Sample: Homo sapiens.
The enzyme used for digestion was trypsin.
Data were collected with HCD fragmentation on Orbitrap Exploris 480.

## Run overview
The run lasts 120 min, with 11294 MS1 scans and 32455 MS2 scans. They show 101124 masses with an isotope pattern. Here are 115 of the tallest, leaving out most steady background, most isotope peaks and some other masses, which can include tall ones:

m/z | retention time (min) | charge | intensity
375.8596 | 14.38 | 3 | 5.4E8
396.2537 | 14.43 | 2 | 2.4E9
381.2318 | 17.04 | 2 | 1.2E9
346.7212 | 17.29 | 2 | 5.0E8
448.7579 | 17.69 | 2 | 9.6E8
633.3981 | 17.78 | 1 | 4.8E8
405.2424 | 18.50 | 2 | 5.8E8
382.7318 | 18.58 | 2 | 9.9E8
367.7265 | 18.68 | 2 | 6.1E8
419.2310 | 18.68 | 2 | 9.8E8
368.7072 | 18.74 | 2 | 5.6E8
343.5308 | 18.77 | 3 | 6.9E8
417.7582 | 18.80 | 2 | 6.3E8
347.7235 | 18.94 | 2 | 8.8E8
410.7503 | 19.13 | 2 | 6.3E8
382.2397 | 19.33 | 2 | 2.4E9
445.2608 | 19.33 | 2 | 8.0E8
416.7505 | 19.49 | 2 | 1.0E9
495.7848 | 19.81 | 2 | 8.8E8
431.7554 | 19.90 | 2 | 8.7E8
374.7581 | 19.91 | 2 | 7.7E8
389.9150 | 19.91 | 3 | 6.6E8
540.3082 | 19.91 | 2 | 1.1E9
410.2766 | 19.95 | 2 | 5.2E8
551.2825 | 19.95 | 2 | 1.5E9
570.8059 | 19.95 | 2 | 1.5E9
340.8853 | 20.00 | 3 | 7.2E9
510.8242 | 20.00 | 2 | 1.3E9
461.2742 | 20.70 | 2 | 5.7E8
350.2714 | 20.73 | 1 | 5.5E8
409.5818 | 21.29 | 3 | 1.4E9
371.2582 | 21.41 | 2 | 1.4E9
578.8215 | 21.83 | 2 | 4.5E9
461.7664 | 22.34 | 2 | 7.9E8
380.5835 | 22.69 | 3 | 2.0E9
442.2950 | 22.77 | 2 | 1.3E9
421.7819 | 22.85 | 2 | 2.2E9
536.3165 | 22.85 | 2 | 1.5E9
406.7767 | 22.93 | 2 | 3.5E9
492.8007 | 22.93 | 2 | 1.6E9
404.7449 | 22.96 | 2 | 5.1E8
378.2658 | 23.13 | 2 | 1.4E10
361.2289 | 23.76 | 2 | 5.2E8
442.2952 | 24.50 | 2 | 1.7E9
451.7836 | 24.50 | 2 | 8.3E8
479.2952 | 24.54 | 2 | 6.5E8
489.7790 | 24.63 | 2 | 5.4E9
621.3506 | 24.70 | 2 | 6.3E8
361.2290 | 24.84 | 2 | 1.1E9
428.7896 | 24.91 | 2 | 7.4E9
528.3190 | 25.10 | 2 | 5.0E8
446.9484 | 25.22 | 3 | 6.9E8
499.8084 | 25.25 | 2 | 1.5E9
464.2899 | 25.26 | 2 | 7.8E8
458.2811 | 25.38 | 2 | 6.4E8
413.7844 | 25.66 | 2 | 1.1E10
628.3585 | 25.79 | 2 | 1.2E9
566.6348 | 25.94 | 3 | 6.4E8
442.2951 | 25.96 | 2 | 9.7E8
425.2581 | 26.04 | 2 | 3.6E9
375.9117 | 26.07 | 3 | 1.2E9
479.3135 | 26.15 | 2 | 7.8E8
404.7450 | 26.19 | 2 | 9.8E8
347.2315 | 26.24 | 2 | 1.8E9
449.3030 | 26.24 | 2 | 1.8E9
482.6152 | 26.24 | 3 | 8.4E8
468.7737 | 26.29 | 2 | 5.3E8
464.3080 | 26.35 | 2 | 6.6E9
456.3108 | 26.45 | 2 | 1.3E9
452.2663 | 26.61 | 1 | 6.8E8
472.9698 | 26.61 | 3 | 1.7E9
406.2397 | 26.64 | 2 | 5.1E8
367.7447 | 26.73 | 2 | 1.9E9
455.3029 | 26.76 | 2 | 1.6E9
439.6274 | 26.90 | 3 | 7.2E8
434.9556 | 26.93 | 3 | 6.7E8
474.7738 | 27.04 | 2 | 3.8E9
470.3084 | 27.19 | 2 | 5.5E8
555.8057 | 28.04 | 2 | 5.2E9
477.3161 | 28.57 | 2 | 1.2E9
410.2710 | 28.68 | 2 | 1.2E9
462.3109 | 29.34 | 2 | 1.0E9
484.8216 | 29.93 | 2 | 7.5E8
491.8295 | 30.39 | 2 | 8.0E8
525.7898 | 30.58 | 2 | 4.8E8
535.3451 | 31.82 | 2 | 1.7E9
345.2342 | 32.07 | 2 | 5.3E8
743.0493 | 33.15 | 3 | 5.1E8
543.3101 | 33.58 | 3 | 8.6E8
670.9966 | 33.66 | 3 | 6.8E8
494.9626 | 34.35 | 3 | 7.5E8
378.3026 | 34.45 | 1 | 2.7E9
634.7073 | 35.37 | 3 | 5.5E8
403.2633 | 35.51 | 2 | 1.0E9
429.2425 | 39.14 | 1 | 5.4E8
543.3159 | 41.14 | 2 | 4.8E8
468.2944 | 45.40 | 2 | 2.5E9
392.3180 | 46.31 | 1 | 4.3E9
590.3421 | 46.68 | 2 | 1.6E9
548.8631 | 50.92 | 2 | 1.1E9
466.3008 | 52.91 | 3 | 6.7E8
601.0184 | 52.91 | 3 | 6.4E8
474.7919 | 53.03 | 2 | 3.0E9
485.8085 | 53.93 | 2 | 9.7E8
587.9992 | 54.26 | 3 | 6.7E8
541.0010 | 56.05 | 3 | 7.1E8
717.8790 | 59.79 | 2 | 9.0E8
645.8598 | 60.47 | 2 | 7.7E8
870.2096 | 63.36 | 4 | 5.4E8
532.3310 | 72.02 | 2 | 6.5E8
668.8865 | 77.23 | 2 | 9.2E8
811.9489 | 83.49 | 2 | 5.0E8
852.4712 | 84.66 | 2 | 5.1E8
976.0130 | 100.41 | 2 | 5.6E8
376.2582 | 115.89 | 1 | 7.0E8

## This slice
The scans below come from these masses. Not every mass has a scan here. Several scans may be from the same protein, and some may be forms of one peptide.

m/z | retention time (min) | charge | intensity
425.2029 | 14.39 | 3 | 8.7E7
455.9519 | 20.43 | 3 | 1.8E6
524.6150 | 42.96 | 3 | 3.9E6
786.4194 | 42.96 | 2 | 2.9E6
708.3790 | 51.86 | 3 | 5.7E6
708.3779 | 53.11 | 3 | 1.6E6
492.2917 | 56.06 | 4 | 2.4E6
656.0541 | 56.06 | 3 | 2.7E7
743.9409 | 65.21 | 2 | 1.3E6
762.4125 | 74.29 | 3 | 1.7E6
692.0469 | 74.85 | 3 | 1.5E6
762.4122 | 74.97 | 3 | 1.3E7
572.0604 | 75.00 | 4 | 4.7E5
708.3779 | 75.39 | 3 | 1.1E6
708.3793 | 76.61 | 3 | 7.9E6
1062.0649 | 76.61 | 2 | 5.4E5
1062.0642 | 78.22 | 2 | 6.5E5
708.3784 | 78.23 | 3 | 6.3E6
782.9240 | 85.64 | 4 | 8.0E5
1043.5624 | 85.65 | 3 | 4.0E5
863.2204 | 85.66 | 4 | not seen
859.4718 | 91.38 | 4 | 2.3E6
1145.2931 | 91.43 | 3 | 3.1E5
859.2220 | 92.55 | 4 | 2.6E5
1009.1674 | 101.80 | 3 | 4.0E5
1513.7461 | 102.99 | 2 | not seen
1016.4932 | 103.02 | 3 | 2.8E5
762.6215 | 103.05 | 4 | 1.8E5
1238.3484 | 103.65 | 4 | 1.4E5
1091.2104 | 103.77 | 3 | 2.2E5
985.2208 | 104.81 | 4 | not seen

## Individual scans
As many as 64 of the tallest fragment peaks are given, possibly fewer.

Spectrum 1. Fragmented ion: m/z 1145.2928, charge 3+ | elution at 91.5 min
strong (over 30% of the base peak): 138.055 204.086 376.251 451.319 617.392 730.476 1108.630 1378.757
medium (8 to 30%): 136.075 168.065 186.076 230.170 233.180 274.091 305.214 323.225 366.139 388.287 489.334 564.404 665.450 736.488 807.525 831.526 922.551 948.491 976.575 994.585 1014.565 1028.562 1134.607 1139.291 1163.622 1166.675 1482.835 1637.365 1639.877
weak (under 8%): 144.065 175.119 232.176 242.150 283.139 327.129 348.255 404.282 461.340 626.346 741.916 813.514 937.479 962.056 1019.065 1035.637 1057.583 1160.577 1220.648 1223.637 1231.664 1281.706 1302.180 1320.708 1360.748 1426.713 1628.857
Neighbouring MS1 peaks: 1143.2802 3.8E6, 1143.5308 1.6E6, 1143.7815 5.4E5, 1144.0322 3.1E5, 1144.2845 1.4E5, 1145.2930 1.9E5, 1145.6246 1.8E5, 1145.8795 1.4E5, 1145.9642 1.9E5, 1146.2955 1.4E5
Explained peaks:
451.319  y1
564.404  y2
665.450  y3
736.488  y4
807.525  y5
922.551  y6
1035.637  y7
1166.675  y8
1281.706  y9
1378.757  y10
1057.583  y14 2+
1163.622  y16 2+
1220.648  y17 2+
1302.180  y18 2+
376.251  b1
489.334  b2
617.392  b3
730.476  b4
831.526  b5
994.585  b6
1108.630  b7
1320.708  b9
1028.562  b13 2+
1134.607  b15 2+
1360.748  y10-H2O
813.514  b5-H2O
976.575  b6-H2O
348.255  a1
461.340  a2
1139.291  precursor-H2O 3+
242.150  internal IQ
327.129  internal NPD
948.491  internal PDESSK[TMTpro]
136.075  Imm-Y
305.214  intact tag
Matches:
1. [TMTpro]-AIQLTYNPDESSK[TMTpro]PN[Deamidated]MIDAATLK[TMTpro] (0.99)

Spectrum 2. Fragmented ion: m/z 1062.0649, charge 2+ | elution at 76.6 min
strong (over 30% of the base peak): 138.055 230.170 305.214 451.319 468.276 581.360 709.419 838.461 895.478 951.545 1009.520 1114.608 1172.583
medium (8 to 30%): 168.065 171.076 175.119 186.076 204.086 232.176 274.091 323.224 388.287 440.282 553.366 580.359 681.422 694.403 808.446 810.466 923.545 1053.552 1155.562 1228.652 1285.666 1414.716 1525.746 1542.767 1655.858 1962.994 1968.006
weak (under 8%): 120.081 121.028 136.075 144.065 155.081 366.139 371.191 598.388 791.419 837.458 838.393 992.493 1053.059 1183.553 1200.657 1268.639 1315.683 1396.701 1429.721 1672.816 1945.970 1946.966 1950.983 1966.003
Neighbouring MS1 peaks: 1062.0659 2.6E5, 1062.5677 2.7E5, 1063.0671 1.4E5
Explained peaks:
451.319  y1
580.359  y2
694.403  y3
808.446  y4
895.478  y5
1009.520  y6
1172.583  y7
1285.666  y8
1414.716  y9
1542.767  y10
1655.858  y11
468.276  b1
581.360  b2
709.419  b3
838.461  b4
951.545  b5
1114.608  b6
1228.652  b7
1315.683  b8
1429.721  b9
1672.816  b11
791.419  y4-NH3
992.493  y6-NH3
1155.562  y7-NH3
1268.639  y8-NH3
1396.701  y9-H2O
1525.746  b10-H2O
440.282  a1
553.366  a2
681.422  a3
810.466  a4
923.545  a5
1200.657  a7
1053.059  precursor-H2O 2+
1053.552  precursor-NH3 2+
371.191  internal LQE
136.075  Imm-Y
305.214  intact tag
Matches:
1. [TMTpro]-YLQEIYNSNNQ[Deamidated]K[TMTpro] (0.98)

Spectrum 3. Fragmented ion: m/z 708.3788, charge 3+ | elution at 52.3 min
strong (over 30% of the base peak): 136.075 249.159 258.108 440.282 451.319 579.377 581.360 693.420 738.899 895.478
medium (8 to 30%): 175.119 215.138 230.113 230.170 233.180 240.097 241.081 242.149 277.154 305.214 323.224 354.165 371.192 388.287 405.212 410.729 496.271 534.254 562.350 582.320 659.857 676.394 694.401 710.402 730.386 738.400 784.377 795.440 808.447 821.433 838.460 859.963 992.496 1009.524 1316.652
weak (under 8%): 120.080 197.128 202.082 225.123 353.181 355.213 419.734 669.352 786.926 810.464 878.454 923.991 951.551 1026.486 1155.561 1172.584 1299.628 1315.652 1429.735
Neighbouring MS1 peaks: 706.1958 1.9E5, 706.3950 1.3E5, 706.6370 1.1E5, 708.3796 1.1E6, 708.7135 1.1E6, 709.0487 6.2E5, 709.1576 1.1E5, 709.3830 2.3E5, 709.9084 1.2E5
The same neutral mass as scan 2, at another charge, but 24 min earlier. A modification may sit on another residue here, which would move the fragments between the two sites. Shared peaks include scan 2's b2, b4, b5, y1, y4, y5, y6 and y7.
Explained peaks:
451.319  y1
579.377  y2
693.420  y3
808.447  y4
895.478  y5
1009.524  y6
1172.584  y7
581.360  b2
838.460  b4
951.551  b5
562.350  y2-NH3
676.394  y3-NH3
878.454  y5-NH3
992.496  y6-NH3
1155.561  y7-NH3
821.433  b4-NH3
440.282  a1
810.464  a4
202.082  internal NS
230.113  internal QE-CO
240.097  internal QE-H2O
242.149  internal LQ
249.159  internal IY-CO
258.108  internal QE
277.154  internal IY
353.181  internal LQE-H2O
371.192  internal LQE
534.254  internal QEIY
136.075  Imm-Y
305.214  intact tag
Matches:
1. [TMTpro]-YLQEIYNSN[Deamidated]NQK[TMTpro] (0.70)
2. [TMTpro]-YLQEIYNSNN[Deamidated]QK[TMTpro] (0.30)
Localization is not certain.

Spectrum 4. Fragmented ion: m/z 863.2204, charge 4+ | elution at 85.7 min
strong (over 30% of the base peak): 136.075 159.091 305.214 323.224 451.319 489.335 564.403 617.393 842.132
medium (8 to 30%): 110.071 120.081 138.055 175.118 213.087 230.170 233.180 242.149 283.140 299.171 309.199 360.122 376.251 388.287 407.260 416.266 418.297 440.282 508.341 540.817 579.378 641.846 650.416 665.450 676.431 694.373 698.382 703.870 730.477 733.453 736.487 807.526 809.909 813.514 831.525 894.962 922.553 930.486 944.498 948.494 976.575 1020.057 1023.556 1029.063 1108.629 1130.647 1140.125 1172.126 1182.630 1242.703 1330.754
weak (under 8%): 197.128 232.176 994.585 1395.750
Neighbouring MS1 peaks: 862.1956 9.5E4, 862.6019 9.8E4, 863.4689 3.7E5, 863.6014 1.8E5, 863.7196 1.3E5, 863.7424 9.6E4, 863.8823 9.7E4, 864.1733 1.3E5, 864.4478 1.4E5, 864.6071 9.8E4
Explained peaks:
451.319  y1
564.403  y2
665.450  y3
736.487  y4
807.526  y5
922.553  y6
376.251  b1
489.335  b2
617.393  b3
730.477  b4
831.525  b5
994.585  b6
1108.629  b7
1330.754  y10-CH4SO
813.514  b5-H2O
976.575  b6-H2O
1020.057  b13-NH3 2+
213.087  internal PD
242.149  internal IQ
360.122  internal PN[Deamidated]M[Oxidation]
948.494  internal PDESSK[TMTpro]
136.075  Imm-Y
305.214  intact tag
Matches:
1. [TMTpro]-AIQLTYNPDESSK[TMTpro]PN[Deamidated]M[Oxidation]IDAATLK[TMTpro] (0.40)
2. [TMTpro]-AIQLTYNPDESSK[TMTpro]P[Oxidation]N[Deamidated]MIDAATLK[TMTpro] (0.15)
3. [TMTpro]-AIQLTYNP[Oxidation]DESSK[TMTpro]PN[Deamidated]MIDAATLK[TMTpro] (0.15)
4. other (0.30)
Localization is not certain.

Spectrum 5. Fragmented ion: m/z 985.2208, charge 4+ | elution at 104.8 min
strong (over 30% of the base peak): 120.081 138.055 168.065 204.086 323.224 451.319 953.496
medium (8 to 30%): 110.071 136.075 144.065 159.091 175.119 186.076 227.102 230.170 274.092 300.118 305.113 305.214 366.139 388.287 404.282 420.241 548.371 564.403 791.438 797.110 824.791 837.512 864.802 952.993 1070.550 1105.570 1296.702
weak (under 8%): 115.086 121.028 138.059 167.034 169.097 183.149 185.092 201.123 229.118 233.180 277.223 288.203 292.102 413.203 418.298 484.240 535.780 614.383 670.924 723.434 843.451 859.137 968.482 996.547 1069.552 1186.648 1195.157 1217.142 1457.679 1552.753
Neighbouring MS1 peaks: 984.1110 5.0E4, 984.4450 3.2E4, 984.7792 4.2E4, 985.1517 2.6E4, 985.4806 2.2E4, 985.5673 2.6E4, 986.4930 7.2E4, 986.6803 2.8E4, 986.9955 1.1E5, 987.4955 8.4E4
Explained peaks:
451.319  y1
420.241  b1
1105.570  b7
138.055  ox HexNAc fragment
144.065  ox HexNAc fragment
168.065  ox HexNAc-2H2O
186.076  ox HexNAc-H2O
204.086  ox HexNAc
274.092  ox NeuAc-H2O
292.102  ox NeuAc
366.139  ox HexHexNAc
797.110  Y0 3+
864.802  Y1 3+
1195.157  Y0 2+
1296.702  Y1 2+
201.123  internal SL
229.118  internal DI
110.071  Imm-H
305.214  intact tag
Matches:
1. [TMTpro]-DLQSLEDILHQVEN[Glycan:HexNAc3Hex4NeuAc1]K[TMTpro] (0.90)

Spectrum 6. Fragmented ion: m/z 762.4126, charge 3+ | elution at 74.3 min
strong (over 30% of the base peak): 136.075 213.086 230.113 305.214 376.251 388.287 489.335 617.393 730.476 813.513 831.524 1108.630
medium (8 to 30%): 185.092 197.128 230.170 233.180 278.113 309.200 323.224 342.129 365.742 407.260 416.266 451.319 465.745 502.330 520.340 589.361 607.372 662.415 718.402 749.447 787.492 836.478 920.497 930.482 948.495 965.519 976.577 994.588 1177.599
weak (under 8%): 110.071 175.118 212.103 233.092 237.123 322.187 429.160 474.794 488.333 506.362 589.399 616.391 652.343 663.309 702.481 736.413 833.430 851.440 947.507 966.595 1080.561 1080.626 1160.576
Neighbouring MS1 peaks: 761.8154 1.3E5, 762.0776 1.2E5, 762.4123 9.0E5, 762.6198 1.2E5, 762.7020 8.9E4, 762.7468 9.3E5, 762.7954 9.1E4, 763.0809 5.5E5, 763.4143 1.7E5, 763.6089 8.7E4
Compared with scan 1, this peptide measures about 1148.64 Da lighter. Recurring here: scan 1's b1, b2, b3, b4, b5, b6 and b7. Moved by the same mass: scan 1's y10 to 230.113 (y2 here).
Explained peaks:
230.113  y2
662.415  y3
749.447  y4
836.478  y5
965.519  y6
1177.599  y8
376.251  b1
489.335  b2
617.393  b3
730.476  b4
831.524  b5
994.588  b6
1108.630  b7
212.103  y2-H2O
213.086  y2-NH3
947.507  y6-H2O
948.495  y6-NH3
1160.576  y8-NH3
813.513  b5-H2O
976.577  b6-H2O
589.399  a3
702.481  a4
966.595  a6
278.113  internal YN
342.129  internal PDE
429.160  internal PDES
502.330  internal SK[TMTpro]-H2O
520.340  internal SK[TMTpro]
589.361  internal SSK[TMTpro]-H2O
607.372  internal SSK[TMTpro]
736.413  internal ESSK[TMTpro]
136.075  Imm-Y
305.214  intact tag
Matches:
1. [TMTpro]-AIQLTYNPDESSK[TMTpro]PN (0.99)

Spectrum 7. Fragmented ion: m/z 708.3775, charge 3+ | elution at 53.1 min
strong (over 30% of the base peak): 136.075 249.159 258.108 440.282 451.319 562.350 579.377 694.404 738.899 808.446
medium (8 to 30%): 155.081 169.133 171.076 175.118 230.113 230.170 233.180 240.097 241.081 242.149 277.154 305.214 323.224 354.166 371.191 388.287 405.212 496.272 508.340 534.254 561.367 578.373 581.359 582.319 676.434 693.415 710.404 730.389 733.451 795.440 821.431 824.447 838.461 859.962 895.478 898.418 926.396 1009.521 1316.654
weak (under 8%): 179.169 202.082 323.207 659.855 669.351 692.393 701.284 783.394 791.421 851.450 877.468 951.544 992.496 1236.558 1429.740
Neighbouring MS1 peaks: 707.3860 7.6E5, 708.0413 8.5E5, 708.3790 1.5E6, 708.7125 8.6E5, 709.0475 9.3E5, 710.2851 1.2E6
The same neutral mass as scan 2, in a different charge state, but 24 min earlier. A modification may sit on another residue here, which would move the fragments between the two sites. Shared peaks include that scan's b2, b4, b5, y1, y3, y4, y5 and y6.
Explained peaks:
451.319  y1
579.377  y2
694.404  y3
808.446  y4
895.478  y5
1009.521  y6
581.359  b2
838.461  b4
951.544  b5
561.367  y2-H2O
562.350  y2-NH3
791.421  y4-NH3
877.468  y5-H2O
992.496  y6-NH3
692.393  b3-NH3
821.431  b4-NH3
440.282  a1
202.082  internal NS
230.113  internal QE-CO
240.097  internal QE-H2O
242.149  internal LQ
249.159  internal IY-CO
258.108  internal QE
277.154  internal IY
371.191  internal LQE
534.254  internal QEIY
136.075  Imm-Y
305.214  intact tag
Matches:
1. [TMTpro]-YLQEIYNSNN[Deamidated]QK[TMTpro] (0.90)
2. [TMTpro]-YLQEIYNSN[Deamidated]NQK[TMTpro] (0.05)
Localization is not certain.

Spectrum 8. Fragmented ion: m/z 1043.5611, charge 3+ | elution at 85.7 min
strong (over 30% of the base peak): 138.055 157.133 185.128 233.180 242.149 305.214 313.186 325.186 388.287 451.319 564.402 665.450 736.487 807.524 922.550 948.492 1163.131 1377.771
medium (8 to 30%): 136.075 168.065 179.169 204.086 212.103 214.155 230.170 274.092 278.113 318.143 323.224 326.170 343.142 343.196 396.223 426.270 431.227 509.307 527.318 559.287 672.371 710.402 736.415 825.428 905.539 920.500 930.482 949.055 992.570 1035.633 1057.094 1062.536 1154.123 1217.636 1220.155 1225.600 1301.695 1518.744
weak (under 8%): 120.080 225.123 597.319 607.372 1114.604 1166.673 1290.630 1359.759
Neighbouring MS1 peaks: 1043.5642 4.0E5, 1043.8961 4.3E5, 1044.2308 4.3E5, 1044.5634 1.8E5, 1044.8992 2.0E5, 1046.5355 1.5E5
Against scan 1, the neutral mass is about 305.20 Da lighter. Recurring here: that scan's y1, y2, y3, y4, y5, y6, y7 and y8.
Explained peaks:
451.319  y1
564.402  y2
665.450  y3
736.487  y4
807.524  y5
922.550  y6
1035.633  y7
1166.673  y8
1377.771  y10
905.539  y11 2+
949.055  y12 2+
992.570  y13 2+
1057.094  y14 2+
1114.604  y15 2+
1163.131  y16 2+
1220.155  y17 2+
1301.695  y18 2+
185.128  b2
313.186  b3
426.270  b4
527.318  b5
1359.759  y10-H2O
1154.123  y16-H2O 2+
509.307  b5-H2O
672.371  b6-H2O
157.133  a2
212.103  internal NP
214.155  internal IQ-CO
242.149  internal IQ
278.113  internal YN
325.186  internal QLT-H2O
343.142  internal PNM
343.196  internal QLT
607.372  internal SSK[TMTpro]
736.415  internal ESSK[TMTpro]
948.492  internal PDESSK[TMTpro]
136.075  Imm-Y
305.214  intact tag
Matches:
1. AIQLTYNPDESSK[TMTpro]PNMIDAATLK[TMTpro] (0.99)

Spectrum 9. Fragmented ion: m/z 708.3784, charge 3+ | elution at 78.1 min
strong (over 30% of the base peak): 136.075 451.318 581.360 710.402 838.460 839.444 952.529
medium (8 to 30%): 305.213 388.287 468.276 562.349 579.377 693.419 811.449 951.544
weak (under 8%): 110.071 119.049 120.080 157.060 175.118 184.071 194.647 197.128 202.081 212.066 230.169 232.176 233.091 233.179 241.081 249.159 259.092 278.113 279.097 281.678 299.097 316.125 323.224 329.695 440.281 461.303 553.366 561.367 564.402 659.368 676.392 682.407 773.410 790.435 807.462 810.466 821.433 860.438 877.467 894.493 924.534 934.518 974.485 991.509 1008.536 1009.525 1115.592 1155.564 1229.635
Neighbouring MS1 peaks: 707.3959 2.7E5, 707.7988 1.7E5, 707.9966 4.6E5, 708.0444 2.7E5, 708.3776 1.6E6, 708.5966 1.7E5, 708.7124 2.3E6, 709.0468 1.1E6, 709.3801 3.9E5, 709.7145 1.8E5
Same neutral mass as scan 2, at another charge, but 2 min later. A modification may sit on another residue here, which would move the fragments between the two sites. Recurring here: that scan's b1, b2 and y1.
Explained peaks:
451.318  y1
579.377  y2
693.419  y3
807.462  y4
894.493  y5
1008.536  y6
468.276  b1
581.360  b2
710.402  b3
839.444  b4
952.529  b5
1115.592  b6
1229.635  b7
561.367  y2-H2O
562.349  y2-NH3
281.678  y2-NH3 2+
676.392  y3-NH3
790.435  y4-NH3
877.467  y5-NH3
991.509  y6-NH3
821.433  b4-H2O
934.518  b5-H2O
440.281  a1
553.366  a2
682.407  a3
811.449  a4
924.534  a5
184.071  internal NS-H2O
202.081  internal NS
241.081  internal Q[Deamidated]E-H2O
259.092  internal Q[Deamidated]E
278.113  internal YN
316.125  internal NSN
136.075  Imm-Y
305.213  intact tag
Matches:
1. [TMTpro]-YLQ[Deamidated]EIYNSNNQK[TMTpro] (0.99)

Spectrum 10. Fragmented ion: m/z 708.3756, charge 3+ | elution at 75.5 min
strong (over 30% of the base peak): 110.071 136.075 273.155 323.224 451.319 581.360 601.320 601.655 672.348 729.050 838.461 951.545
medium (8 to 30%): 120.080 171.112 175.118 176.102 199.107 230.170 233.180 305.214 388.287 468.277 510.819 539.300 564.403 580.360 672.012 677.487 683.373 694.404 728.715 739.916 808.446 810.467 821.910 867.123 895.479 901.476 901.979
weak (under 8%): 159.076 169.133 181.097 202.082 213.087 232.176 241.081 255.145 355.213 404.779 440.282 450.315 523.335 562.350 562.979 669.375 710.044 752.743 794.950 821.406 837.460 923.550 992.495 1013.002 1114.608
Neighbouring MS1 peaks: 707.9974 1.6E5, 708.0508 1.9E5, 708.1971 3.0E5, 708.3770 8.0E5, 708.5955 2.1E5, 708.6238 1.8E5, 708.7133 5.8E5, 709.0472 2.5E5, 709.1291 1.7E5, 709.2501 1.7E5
The same precursor as scan 7, but 22 min later. A modification may sit on another residue here, which would move the fragments between the two sites. The peaks in common include that scan's b2, b4, b5, y1, y3, y4 and y5.
Explained peaks:
451.319  y1
580.360  y2
694.404  y3
808.446  y4
895.479  y5
468.277  b1
581.360  b2
838.461  b4
951.545  b5
1114.608  b6
562.350  y2-H2O
992.495  y6-NH3
440.282  a1
810.467  a4
923.550  a5
136.075  Imm-Y
305.214  intact tag
Matches:
1. [TMTpro]-YLQEIYNSNNQ[Deamidated]K[TMTpro] (0.95)

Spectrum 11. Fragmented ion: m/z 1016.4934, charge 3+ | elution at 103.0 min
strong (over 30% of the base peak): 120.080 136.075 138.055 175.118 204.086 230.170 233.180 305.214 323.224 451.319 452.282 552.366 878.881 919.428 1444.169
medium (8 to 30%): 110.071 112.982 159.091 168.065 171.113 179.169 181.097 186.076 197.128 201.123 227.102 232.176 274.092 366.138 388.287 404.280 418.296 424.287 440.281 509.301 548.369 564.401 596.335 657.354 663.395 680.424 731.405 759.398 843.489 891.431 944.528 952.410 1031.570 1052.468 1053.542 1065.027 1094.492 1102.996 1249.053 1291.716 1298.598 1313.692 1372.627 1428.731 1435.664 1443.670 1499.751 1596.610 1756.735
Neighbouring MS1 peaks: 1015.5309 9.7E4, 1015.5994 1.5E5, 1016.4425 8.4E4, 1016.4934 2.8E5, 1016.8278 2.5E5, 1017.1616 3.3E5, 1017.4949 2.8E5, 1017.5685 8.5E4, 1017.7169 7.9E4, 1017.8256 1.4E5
Explained peaks:
451.319  y1
552.366  y2
680.424  y3
843.489  y4
944.528  y5
1031.570  y6
1291.716  y8
1428.731  y9
1499.751  y10
1065.027  y16 2+
1298.598  y20 2+
452.282  b1
509.301  b2
596.335  b3
759.398  b4
919.428  b5
663.395  y3-NH3
424.287  a1
731.405  a4
891.431  a5
120.080  Imm-F
136.075  Imm-Y
305.214  intact tag
Matches:
1. [TMTpro]-FGSYC[Carbamidomethyl]PTTC[Carbamidomethyl]GIADFLSTYQTK[TMTpro] with a sodium ion in place of a proton (+21.982 Da) (unlocalised) (0.90)

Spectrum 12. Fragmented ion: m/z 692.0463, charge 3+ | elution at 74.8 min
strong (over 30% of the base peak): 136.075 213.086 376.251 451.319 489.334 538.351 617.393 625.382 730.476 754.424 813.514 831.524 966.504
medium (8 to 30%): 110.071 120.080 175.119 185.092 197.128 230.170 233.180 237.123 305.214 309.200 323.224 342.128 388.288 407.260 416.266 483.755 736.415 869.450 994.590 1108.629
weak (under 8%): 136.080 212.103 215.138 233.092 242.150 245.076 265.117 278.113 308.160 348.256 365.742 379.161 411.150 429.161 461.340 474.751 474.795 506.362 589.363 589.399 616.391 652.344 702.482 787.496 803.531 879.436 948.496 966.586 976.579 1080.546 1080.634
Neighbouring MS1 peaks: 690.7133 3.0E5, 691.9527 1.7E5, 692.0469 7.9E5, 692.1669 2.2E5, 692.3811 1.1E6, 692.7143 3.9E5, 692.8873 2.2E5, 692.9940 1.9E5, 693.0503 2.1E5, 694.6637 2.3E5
Relative to scan 6, the neutral mass is about 211.10 Da lighter. The peaks in common include scan 6's b1, b2, b3, b4, b5, b6 and b7. Moved by the same mass: scan 6's y3 to 451.319 (y1 here), y4 to 538.351 (y2 here), y5 to 625.382 (y3 here), y6 to 754.424 (y4 here), y8 to 966.504 (y6 here).
Explained peaks:
451.319  y1
538.351  y2
625.382  y3
754.424  y4
869.450  y5
966.504  y6
483.755  y6 2+
1080.546  y7
376.251  b1
489.334  b2
617.393  b3
730.476  b4
831.524  b5
994.590  b6
1108.629  b7
736.415  y4-H2O
948.496  y6-H2O
474.751  y6-H2O 2+
813.514  b5-H2O
976.579  b6-H2O
348.256  a1
461.340  a2
589.399  a3
702.482  a4
803.531  a5
966.586  a6
1080.634  a7
185.092  internal PD-CO
197.128  internal LT-H2O
212.103  internal NP
213.086  internal PD
215.138  internal LT
237.123  internal TY-CO
242.150  internal IQ
245.076  internal DE
265.117  internal TY
278.113  internal YN
342.128  internal PDE
379.161  internal TYN
429.161  internal PDES
136.075  Imm-Y
305.214  intact tag
Matches:
1. [TMTpro]-AIQLTYNPDESSK[TMTpro] (0.99)

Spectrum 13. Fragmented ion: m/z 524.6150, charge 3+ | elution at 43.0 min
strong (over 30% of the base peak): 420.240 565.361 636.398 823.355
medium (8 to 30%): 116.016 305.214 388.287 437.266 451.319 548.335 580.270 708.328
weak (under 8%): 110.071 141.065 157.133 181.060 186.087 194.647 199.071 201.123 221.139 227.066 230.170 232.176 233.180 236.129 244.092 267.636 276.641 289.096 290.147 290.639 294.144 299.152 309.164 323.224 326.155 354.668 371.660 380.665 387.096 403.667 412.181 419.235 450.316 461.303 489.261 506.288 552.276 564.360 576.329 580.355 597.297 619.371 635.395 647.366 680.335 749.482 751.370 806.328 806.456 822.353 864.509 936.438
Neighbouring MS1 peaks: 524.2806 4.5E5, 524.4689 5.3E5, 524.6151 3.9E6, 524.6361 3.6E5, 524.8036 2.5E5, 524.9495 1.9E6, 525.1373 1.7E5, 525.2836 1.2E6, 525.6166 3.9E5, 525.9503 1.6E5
Explained peaks:
451.319  y1
565.361  y2
636.398  y3
749.482  y4
864.509  y5
420.240  b1
580.270  b2
708.328  b3
823.355  b4
936.438  b5
548.335  y2-NH3
619.371  y3-NH3
806.328  b4-NH3
552.276  a2
680.335  a3
186.087  internal AN
244.092  internal QD
289.096  internal C[Carbamidomethyl]Q
305.214  intact tag
Matches:
1. [TMTpro]-DC[Carbamidomethyl]QDIANK[TMTpro] (0.99)

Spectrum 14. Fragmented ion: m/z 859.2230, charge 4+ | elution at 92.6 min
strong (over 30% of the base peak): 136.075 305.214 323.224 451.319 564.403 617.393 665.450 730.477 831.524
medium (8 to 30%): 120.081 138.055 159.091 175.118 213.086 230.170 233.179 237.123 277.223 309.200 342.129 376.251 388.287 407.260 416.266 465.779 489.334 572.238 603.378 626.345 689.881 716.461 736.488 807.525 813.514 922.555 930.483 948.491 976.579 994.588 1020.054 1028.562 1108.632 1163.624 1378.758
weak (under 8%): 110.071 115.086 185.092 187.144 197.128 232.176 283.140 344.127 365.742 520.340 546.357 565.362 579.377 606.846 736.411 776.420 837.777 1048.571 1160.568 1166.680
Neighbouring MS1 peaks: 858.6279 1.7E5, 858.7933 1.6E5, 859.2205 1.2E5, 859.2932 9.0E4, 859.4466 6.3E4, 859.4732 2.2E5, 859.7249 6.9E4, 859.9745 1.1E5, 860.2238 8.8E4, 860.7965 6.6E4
Same neutral mass as scan 1, in a different charge state. Shared peaks include scan 1's y2, y3, y4, y5, y6, y8, y10 and y16 2+.
Explained peaks:
451.319  y1
564.403  y2
665.450  y3
736.488  y4
807.525  y5
922.555  y6
1166.680  y8
1378.758  y10
689.881  y10 2+
1163.624  y16 2+
376.251  b1
489.334  b2
617.393  b3
730.477  b4
831.524  b5
994.588  b6
1108.632  b7
1028.562  b13 2+
1048.571  y14-H2O 2+
813.514  b5-H2O
976.579  b6-H2O
1020.054  b13-NH3 2+
185.092  internal PD-CO
213.086  internal PD
342.129  internal PDE
344.127  internal PN[Deamidated]M
520.340  internal SK[TMTpro]
572.238  internal PN[Deamidated]MID
736.411  internal ESSK[TMTpro]
948.491  internal PDESSK[TMTpro]
136.075  Imm-Y
305.214  intact tag
Matches:
1. [TMTpro]-AIQLTYNPDESSK[TMTpro]PN[Deamidated]MIDAATLK[TMTpro] (0.95)

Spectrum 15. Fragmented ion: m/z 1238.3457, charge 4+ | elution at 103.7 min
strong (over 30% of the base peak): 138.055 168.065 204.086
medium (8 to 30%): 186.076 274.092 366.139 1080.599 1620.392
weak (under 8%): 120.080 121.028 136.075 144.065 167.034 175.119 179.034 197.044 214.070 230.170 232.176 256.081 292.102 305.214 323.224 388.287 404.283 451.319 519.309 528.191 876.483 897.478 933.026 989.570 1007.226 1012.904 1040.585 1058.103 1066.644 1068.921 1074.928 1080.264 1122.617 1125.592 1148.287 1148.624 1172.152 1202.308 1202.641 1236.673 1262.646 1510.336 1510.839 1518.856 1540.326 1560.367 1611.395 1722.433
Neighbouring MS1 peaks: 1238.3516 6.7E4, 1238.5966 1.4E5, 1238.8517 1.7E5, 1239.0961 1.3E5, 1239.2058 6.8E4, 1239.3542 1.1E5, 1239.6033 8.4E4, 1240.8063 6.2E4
Explained peaks: -
Matches: none found

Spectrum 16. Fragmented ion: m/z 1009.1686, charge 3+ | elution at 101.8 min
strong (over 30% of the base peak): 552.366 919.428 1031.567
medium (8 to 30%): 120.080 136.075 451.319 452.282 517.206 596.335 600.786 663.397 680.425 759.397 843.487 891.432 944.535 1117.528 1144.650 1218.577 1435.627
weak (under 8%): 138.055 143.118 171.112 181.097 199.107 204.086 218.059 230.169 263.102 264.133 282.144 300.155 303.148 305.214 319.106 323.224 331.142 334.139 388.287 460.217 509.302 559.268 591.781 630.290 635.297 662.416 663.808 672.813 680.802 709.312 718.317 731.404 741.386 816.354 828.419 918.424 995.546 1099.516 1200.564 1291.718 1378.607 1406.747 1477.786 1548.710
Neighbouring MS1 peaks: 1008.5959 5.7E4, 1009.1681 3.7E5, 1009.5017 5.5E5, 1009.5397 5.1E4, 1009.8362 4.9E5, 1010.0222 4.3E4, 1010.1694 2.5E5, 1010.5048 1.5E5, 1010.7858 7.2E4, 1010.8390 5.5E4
Compared with scan 11, this peptide measures about 21.97 Da lighter. Recurring here: that scan's b5, y1, y2, y3, y4, y5, y6 and y8. Shifted by that mass: scan 11's y9 to 1406.747, y10 to 1477.786.
Explained peaks:
451.319  y1
552.366  y2
680.425  y3
843.487  y4
944.535  y5
1031.567  y6
1144.650  y7
1291.718  y8
1406.747  y9
1477.786  y10
452.282  b1
509.302  b2
596.335  b3
759.397  b4
919.428  b5
1117.528  b7
1218.577  b8
1378.607  b9
1435.627  b10
1548.710  b11
662.416  y3-H2O
663.397  y3-NH3
741.386  b4-H2O
1099.516  b7-H2O
1200.564  b8-H2O
731.404  a4
891.432  a5
143.118  internal GI-CO
171.112  internal GI
181.097  internal PT-H2O
199.107  internal PT
218.059  internal C[Carbamidomethyl]G
263.102  internal DF
282.144  internal PTT-H2O
300.155  internal PTT
319.106  internal TC[Carbamidomethyl]G
331.142  internal C[Carbamidomethyl]GI
334.139  internal ADF
517.206  internal PTTC[Carbamidomethyl]G
630.290  internal PTTC[Carbamidomethyl]GI
120.080  Imm-F
136.075  Imm-Y
305.214  intact tag
Matches:
1. [TMTpro]-FGSYC[Carbamidomethyl]PTTC[Carbamidomethyl]GIADFLSTYQTK[TMTpro] (0.99)

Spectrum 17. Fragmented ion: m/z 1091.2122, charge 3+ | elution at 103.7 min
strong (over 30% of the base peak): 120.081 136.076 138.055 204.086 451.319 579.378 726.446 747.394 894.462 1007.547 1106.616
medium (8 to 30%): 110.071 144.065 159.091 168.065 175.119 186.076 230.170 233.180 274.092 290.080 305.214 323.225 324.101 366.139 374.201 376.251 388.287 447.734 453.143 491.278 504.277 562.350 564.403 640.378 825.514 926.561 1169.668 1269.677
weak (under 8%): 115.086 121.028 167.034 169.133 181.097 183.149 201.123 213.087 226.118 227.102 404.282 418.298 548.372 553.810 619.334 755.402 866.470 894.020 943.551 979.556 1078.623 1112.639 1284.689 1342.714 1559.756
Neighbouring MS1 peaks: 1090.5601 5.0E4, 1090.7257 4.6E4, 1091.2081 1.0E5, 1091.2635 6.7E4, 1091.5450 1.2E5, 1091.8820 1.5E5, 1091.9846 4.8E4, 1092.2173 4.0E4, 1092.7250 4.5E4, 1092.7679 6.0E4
Explained peaks:
451.319  y1
579.378  y2
726.446  y3
825.514  y4
926.561  y5
1112.639  y6
1169.668  y7
1284.689  y8
376.251  b1
491.278  b2
619.334  b3
747.394  b4
894.462  b5
1007.547  b6
1106.616  b7
1269.677  b8
562.350  y2-NH3
866.470  a5
979.556  a6
1078.623  a7
201.123  internal TV
290.080  internal C[Carbamidomethyl]E
324.101  internal YC[Carbamidomethyl]
453.143  internal YC[Carbamidomethyl]E
120.081  Imm-F
136.076  Imm-Y
159.091  Imm-W
305.214  intact tag
Matches:
1. [TMTpro]-AN[Deamidated]QQFLVYC[Carbamidomethyl]EIDGSGN[Deamidated]GWTVFQK[TMTpro] (0.95)

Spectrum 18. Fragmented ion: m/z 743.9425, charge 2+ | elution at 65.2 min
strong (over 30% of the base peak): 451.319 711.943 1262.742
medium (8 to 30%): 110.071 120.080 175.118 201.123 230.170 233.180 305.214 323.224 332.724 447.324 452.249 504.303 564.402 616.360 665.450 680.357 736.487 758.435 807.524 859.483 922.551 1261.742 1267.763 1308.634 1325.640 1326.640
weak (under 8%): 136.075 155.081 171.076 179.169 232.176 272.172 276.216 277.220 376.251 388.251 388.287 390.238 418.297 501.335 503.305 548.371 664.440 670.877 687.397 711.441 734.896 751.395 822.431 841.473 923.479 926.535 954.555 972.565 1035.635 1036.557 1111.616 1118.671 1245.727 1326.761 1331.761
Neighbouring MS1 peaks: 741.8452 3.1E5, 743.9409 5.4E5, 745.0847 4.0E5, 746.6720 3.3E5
Against scan 8, the neutral mass is about 1641.79 Da lighter. Shared peaks include scan 8's y1, y2, y3, y4, y5, y6 and y7.
Explained peaks:
451.319  y1
564.402  y2
665.450  y3
736.487  y4
807.524  y5
922.551  y6
1035.635  y7
452.249  b1
680.357  b3
751.395  b4
822.431  b5
923.479  b6
1036.557  b7
501.335  b2-CH4SO
616.360  b3-CH4SO
687.397  b4-CH4SO
758.435  b5-CH4SO
859.483  b6-CH4SO
972.565  b7-CH4SO
711.943  precursor-CH4SO 2+
305.214  intact tag
Matches:
1. [TMTpro]-M[Oxidation]IDAATLK[TMTpro] (0.99)

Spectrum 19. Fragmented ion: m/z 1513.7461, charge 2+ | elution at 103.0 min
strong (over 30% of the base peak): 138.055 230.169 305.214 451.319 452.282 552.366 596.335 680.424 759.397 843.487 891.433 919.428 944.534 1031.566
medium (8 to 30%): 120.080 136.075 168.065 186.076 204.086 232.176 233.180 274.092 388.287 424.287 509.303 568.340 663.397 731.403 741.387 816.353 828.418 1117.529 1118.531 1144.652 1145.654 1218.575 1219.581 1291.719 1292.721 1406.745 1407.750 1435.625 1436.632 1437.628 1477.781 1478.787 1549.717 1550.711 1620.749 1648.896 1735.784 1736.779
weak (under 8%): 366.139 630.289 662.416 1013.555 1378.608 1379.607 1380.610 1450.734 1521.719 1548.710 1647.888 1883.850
Explained peaks:
451.319  y1
552.366  y2
680.424  y3
843.487  y4
944.534  y5
1031.566  y6
1144.652  y7
1291.719  y8
1406.745  y9
1477.781  y10
1647.888  y12
452.282  b1
509.303  b2
596.335  b3
759.397  b4
919.428  b5
1117.529  b7
1218.575  b8
1378.608  b9
1435.625  b10
1548.710  b11
662.416  y3-H2O
663.397  y3-NH3
1013.555  y6-H2O
741.387  b4-H2O
424.287  a1
568.340  a3
731.403  a4
891.433  a5
630.289  internal PTTC[Carbamidomethyl]GI
120.080  Imm-F
136.075  Imm-Y
305.214  intact tag
1118.531  b7 M+1
1145.654  y7 M+1
1219.581  b8 M+1
1292.721  y8 M+1
1379.607  b9 M+1
1380.610  b9 M+2
1407.750  y9 M+1
1436.632  b10 M+1
1437.628  b10 M+2
1478.787  y10 M+1
1549.717  b11 M+1
1550.711  b11 M+2
1648.896  y12 M+1
Matches:
1. [TMTpro]-FGSYC[Carbamidomethyl]PTTC[Carbamidomethyl]GIADFLSTYQTK[TMTpro] picked at isotope +1 (0.99)

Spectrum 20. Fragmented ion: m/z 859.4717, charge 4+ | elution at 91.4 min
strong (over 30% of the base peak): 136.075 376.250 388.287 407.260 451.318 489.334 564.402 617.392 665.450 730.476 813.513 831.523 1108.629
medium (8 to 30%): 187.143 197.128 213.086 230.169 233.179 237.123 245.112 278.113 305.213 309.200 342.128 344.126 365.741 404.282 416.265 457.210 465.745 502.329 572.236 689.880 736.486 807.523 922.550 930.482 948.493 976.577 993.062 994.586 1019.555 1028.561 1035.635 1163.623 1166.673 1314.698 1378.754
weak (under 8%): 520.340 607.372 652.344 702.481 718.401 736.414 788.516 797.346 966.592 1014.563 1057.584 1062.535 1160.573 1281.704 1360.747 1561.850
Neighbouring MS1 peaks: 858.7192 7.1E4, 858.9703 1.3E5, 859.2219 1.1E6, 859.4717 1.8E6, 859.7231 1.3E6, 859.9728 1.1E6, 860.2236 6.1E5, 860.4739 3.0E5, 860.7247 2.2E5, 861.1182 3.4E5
Explained peaks:
451.318  y1
564.402  y2
665.450  y3
736.486  y4
807.523  y5
922.550  y6
1035.635  y7
1166.673  y8
1281.704  y9
1378.754  y10
689.880  y10 2+
993.062  y13 2+
1057.584  y14 2+
1163.623  y16 2+
376.250  b1
489.334  b2
617.392  b3
730.476  b4
831.523  b5
994.586  b6
1108.629  b7
1028.561  b13 2+
1360.747  y10-H2O
813.513  b5-H2O
976.577  b6-H2O
1019.555  b13-H2O 2+
702.481  a4
966.592  a6
213.086  internal PD
278.113  internal YN
342.128  internal PDE
344.126  internal PN[Deamidated]M
457.210  internal PN[Deamidated]MI
502.329  internal SK[TMTpro]-H2O
520.340  internal SK[TMTpro]
572.236  internal PN[Deamidated]MID
607.372  internal SSK[TMTpro]
736.414  internal ESSK[TMTpro]
948.493  internal PDESSK[TMTpro]
136.075  Imm-Y
305.213  intact tag
Matches:
1. [TMTpro]-AIQLTYNPDESSK[TMTpro]PN[Deamidated]MIDAATLK[TMTpro] picked at isotope +1 (0.90)

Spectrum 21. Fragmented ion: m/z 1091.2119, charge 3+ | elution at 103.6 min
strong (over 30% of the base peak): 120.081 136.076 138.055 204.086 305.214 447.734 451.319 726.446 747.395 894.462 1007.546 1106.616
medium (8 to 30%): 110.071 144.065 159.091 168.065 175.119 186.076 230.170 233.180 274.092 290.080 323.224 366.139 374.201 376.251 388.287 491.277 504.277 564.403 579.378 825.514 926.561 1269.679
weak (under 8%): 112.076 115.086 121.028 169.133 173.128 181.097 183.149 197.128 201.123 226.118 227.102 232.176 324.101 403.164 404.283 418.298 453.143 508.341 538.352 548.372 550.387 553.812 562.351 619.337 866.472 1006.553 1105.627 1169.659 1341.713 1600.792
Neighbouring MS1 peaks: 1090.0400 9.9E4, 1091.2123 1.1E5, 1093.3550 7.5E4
Same precursor as scan 17 and at about the same time. Recurring here: that scan's b7, b8, y1, y2, y3, y4, y5 and y7.
Explained peaks:
451.319  y1
579.378  y2
726.446  y3
825.514  y4
926.561  y5
1169.659  y7
1341.713  y9
1600.792  y12
376.251  b1
491.277  b2
619.337  b3
747.395  b4
894.462  b5
1007.546  b6
1106.616  b7
1269.679  b8
562.351  y2-NH3
866.472  a5
173.128  internal TV-CO
201.123  internal TV
290.080  internal C[Carbamidomethyl]E
324.101  internal YC[Carbamidomethyl]
403.164  internal C[Carbamidomethyl]EI
453.143  internal YC[Carbamidomethyl]E
120.081  Imm-F
136.076  Imm-Y
159.091  Imm-W
305.214  intact tag
Matches:
1. [TMTpro]-AN[Deamidated]QQFLVYC[Carbamidomethyl]EIDGSGN[Deamidated]GWTVFQK[TMTpro] (0.95)

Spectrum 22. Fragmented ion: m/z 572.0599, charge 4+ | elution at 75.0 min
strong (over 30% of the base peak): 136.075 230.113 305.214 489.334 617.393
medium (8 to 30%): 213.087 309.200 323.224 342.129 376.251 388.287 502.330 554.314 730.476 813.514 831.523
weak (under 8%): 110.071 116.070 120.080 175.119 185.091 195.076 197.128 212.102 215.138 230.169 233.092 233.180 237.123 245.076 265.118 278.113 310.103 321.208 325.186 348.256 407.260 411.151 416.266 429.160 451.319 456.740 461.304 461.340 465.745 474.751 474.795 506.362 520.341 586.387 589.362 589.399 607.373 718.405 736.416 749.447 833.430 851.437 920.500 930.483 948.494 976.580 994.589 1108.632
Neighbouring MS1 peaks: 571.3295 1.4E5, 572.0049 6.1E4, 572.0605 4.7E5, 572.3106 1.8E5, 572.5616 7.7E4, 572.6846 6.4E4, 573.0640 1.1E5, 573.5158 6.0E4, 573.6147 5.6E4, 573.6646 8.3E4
Same neutral mass as scan 6, in a different charge state. Recurring here: that scan's b2, b3, b4, b5, b6, b7, y2 and y4.
Explained peaks:
230.113  y2
749.447  y4
376.251  b1
489.334  b2
617.393  b3
730.476  b4
831.523  b5
994.589  b6
1108.632  b7
212.102  y2-H2O
213.087  y2-NH3
948.494  y6-NH3
474.751  y6-NH3 2+
813.514  b5-H2O
976.580  b6-H2O
348.256  a1
461.340  a2
589.399  a3
197.128  internal LT-H2O
215.138  internal LT
237.123  internal TY-CO
245.076  internal DE
265.118  internal TY
278.113  internal YN
342.129  internal PDE
429.160  internal PDES
502.330  internal SK[TMTpro]-H2O
520.341  internal SK[TMTpro]
589.362  internal SSK[TMTpro]-H2O
607.373  internal SSK[TMTpro]
736.416  internal ESSK[TMTpro]
136.075  Imm-Y
305.214  intact tag
Matches:
1. [TMTpro]-AIQLTYNPDESSK[TMTpro]PN (0.99)

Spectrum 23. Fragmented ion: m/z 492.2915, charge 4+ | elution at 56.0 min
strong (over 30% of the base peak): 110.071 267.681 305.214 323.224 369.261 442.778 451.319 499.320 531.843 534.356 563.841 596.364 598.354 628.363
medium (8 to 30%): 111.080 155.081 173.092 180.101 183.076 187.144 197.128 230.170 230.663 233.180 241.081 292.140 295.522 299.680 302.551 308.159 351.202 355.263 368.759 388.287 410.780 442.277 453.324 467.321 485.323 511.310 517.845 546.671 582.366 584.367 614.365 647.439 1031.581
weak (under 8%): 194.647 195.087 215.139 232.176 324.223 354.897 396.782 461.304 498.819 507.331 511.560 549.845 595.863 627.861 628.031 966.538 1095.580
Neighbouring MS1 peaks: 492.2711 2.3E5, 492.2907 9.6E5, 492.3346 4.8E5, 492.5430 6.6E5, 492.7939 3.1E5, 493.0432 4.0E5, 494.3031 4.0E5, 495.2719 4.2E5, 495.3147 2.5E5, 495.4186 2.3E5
Explained peaks:
451.319  y1
598.354  y2
299.680  y2 2+
369.261  b1 2+
442.778  b2 2+
499.320  b3 2+
563.841  b4 2+
628.363  b5 2+
534.356  y2-CH4SO
267.681  y2-CH4SO 2+
647.439  y3-CH4SO
305.214  intact tag
Matches:
1. [TMTpro]-K[TMTpro]M[Oxidation]LEEIM[Oxidation]K[TMTpro] (0.99)

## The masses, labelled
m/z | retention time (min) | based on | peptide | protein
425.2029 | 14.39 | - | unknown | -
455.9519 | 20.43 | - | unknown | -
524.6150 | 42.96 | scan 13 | [TMTpro]-DC[Carbamidomethyl]QDIANK[TMTpro] | FGG
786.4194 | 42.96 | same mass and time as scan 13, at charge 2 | [TMTpro]-DC[Carbamidomethyl]QDIANK[TMTpro] | FGG
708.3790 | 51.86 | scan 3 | [TMTpro]-YLQEIYNSN[Deamidated]NQK[TMTpro] (site uncertain) | FGG
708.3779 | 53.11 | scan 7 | [TMTpro]-YLQEIYNSNN[Deamidated]QK[TMTpro] (site uncertain) | FGG
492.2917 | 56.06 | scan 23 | [TMTpro]-K[TMTpro]M[Oxidation]LEEIM[Oxidation]K[TMTpro] | FGG
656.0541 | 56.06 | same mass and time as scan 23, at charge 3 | [TMTpro]-K[TMTpro]M[Oxidation]LEEIM[Oxidation]K[TMTpro] | FGG
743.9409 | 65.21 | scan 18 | [TMTpro]-M[Oxidation]IDAATLK[TMTpro] | FGG (or a close relative)
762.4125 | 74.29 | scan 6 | [TMTpro]-AIQLTYNPDESSK[TMTpro]PN | FGG
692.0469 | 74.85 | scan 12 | [TMTpro]-AIQLTYNPDESSK[TMTpro] | FGG
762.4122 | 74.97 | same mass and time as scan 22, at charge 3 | [TMTpro]-AIQLTYNPDESSK[TMTpro]PN | FGG
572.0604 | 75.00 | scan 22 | [TMTpro]-AIQLTYNPDESSK[TMTpro]PN | FGG
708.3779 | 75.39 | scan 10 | [TMTpro]-YLQEIYNSNNQ[Deamidated]K[TMTpro] | FGG
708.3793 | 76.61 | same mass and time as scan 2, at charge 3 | [TMTpro]-YLQEIYNSNNQ[Deamidated]K[TMTpro] | FGG
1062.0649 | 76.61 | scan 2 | [TMTpro]-YLQEIYNSNNQ[Deamidated]K[TMTpro] | FGG
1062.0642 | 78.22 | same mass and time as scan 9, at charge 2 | [TMTpro]-YLQ[Deamidated]EIYNSNNQK[TMTpro] | FGG
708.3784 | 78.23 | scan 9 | [TMTpro]-YLQ[Deamidated]EIYNSNNQK[TMTpro] | FGG
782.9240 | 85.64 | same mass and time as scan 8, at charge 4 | AIQLTYNPDESSK[TMTpro]PNMIDAATLK[TMTpro] | FGG
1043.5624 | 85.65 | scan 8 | AIQLTYNPDESSK[TMTpro]PNMIDAATLK[TMTpro] | FGG
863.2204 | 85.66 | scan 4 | [TMTpro]-AIQLTYNPDESSK[TMTpro]PN[Deamidated]M[Oxidation]IDAATLK[TMTpro] (only a guess) | FGG, if the peptide is right
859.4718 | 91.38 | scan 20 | [TMTpro]-AIQLTYNPDESSK[TMTpro]PN[Deamidated]MIDAATLK[TMTpro] picked at isotope +1 | FGG
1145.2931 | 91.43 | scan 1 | [TMTpro]-AIQLTYNPDESSK[TMTpro]PN[Deamidated]MIDAATLK[TMTpro] | FGG
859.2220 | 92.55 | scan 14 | [TMTpro]-AIQLTYNPDESSK[TMTpro]PN[Deamidated]MIDAATLK[TMTpro] | FGG
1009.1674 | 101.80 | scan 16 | [TMTpro]-FGSYC[Carbamidomethyl]PTTC[Carbamidomethyl]GIADFLSTYQTK[TMTpro] | FGG
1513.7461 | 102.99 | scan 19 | [TMTpro]-FGSYC[Carbamidomethyl]PTTC[Carbamidomethyl]GIADFLSTYQTK[TMTpro] picked at isotope +1 | FGG
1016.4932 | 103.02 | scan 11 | [TMTpro]-FGSYC[Carbamidomethyl]PTTC[Carbamidomethyl]GIADFLSTYQTK[TMTpro] with a sodium ion in place of a proton (+21.982 Da) (unlocalised) | FGG
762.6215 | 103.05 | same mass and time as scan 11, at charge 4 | [TMTpro]-FGSYC[Carbamidomethyl]PTTC[Carbamidomethyl]GIADFLSTYQTK[TMTpro], carrying a sodium ion in place of a proton (+21.982 Da) at an undetermined site | FGG
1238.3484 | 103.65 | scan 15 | unknown | -
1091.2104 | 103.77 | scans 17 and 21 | [TMTpro]-AN[Deamidated]QQFLVYC[Carbamidomethyl]EIDGSGN[Deamidated]GWTVFQK[TMTpro] | FGG
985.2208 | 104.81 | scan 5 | [TMTpro]-DLQSLEDILHQVEN[Glycan:HexNAc3Hex4NeuAc1]K[TMTpro] | FGG

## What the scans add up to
- Scans 1, 2, 3, 5, 6, 7, 8, 9, 10, 11, 12, 13, 14, 16, 17, 18, 19, 20, 21, 22 and 23: 10 peptides of Fibrinogen gamma chain (FGG, P02679). These scans cover residues 41-61, 65-79, 89-111, 114-121, 135-146, 178-185 and 200-222 of its 453 residues. 1 of the peptides could also come from a close relative. Scan 4 may belong here too.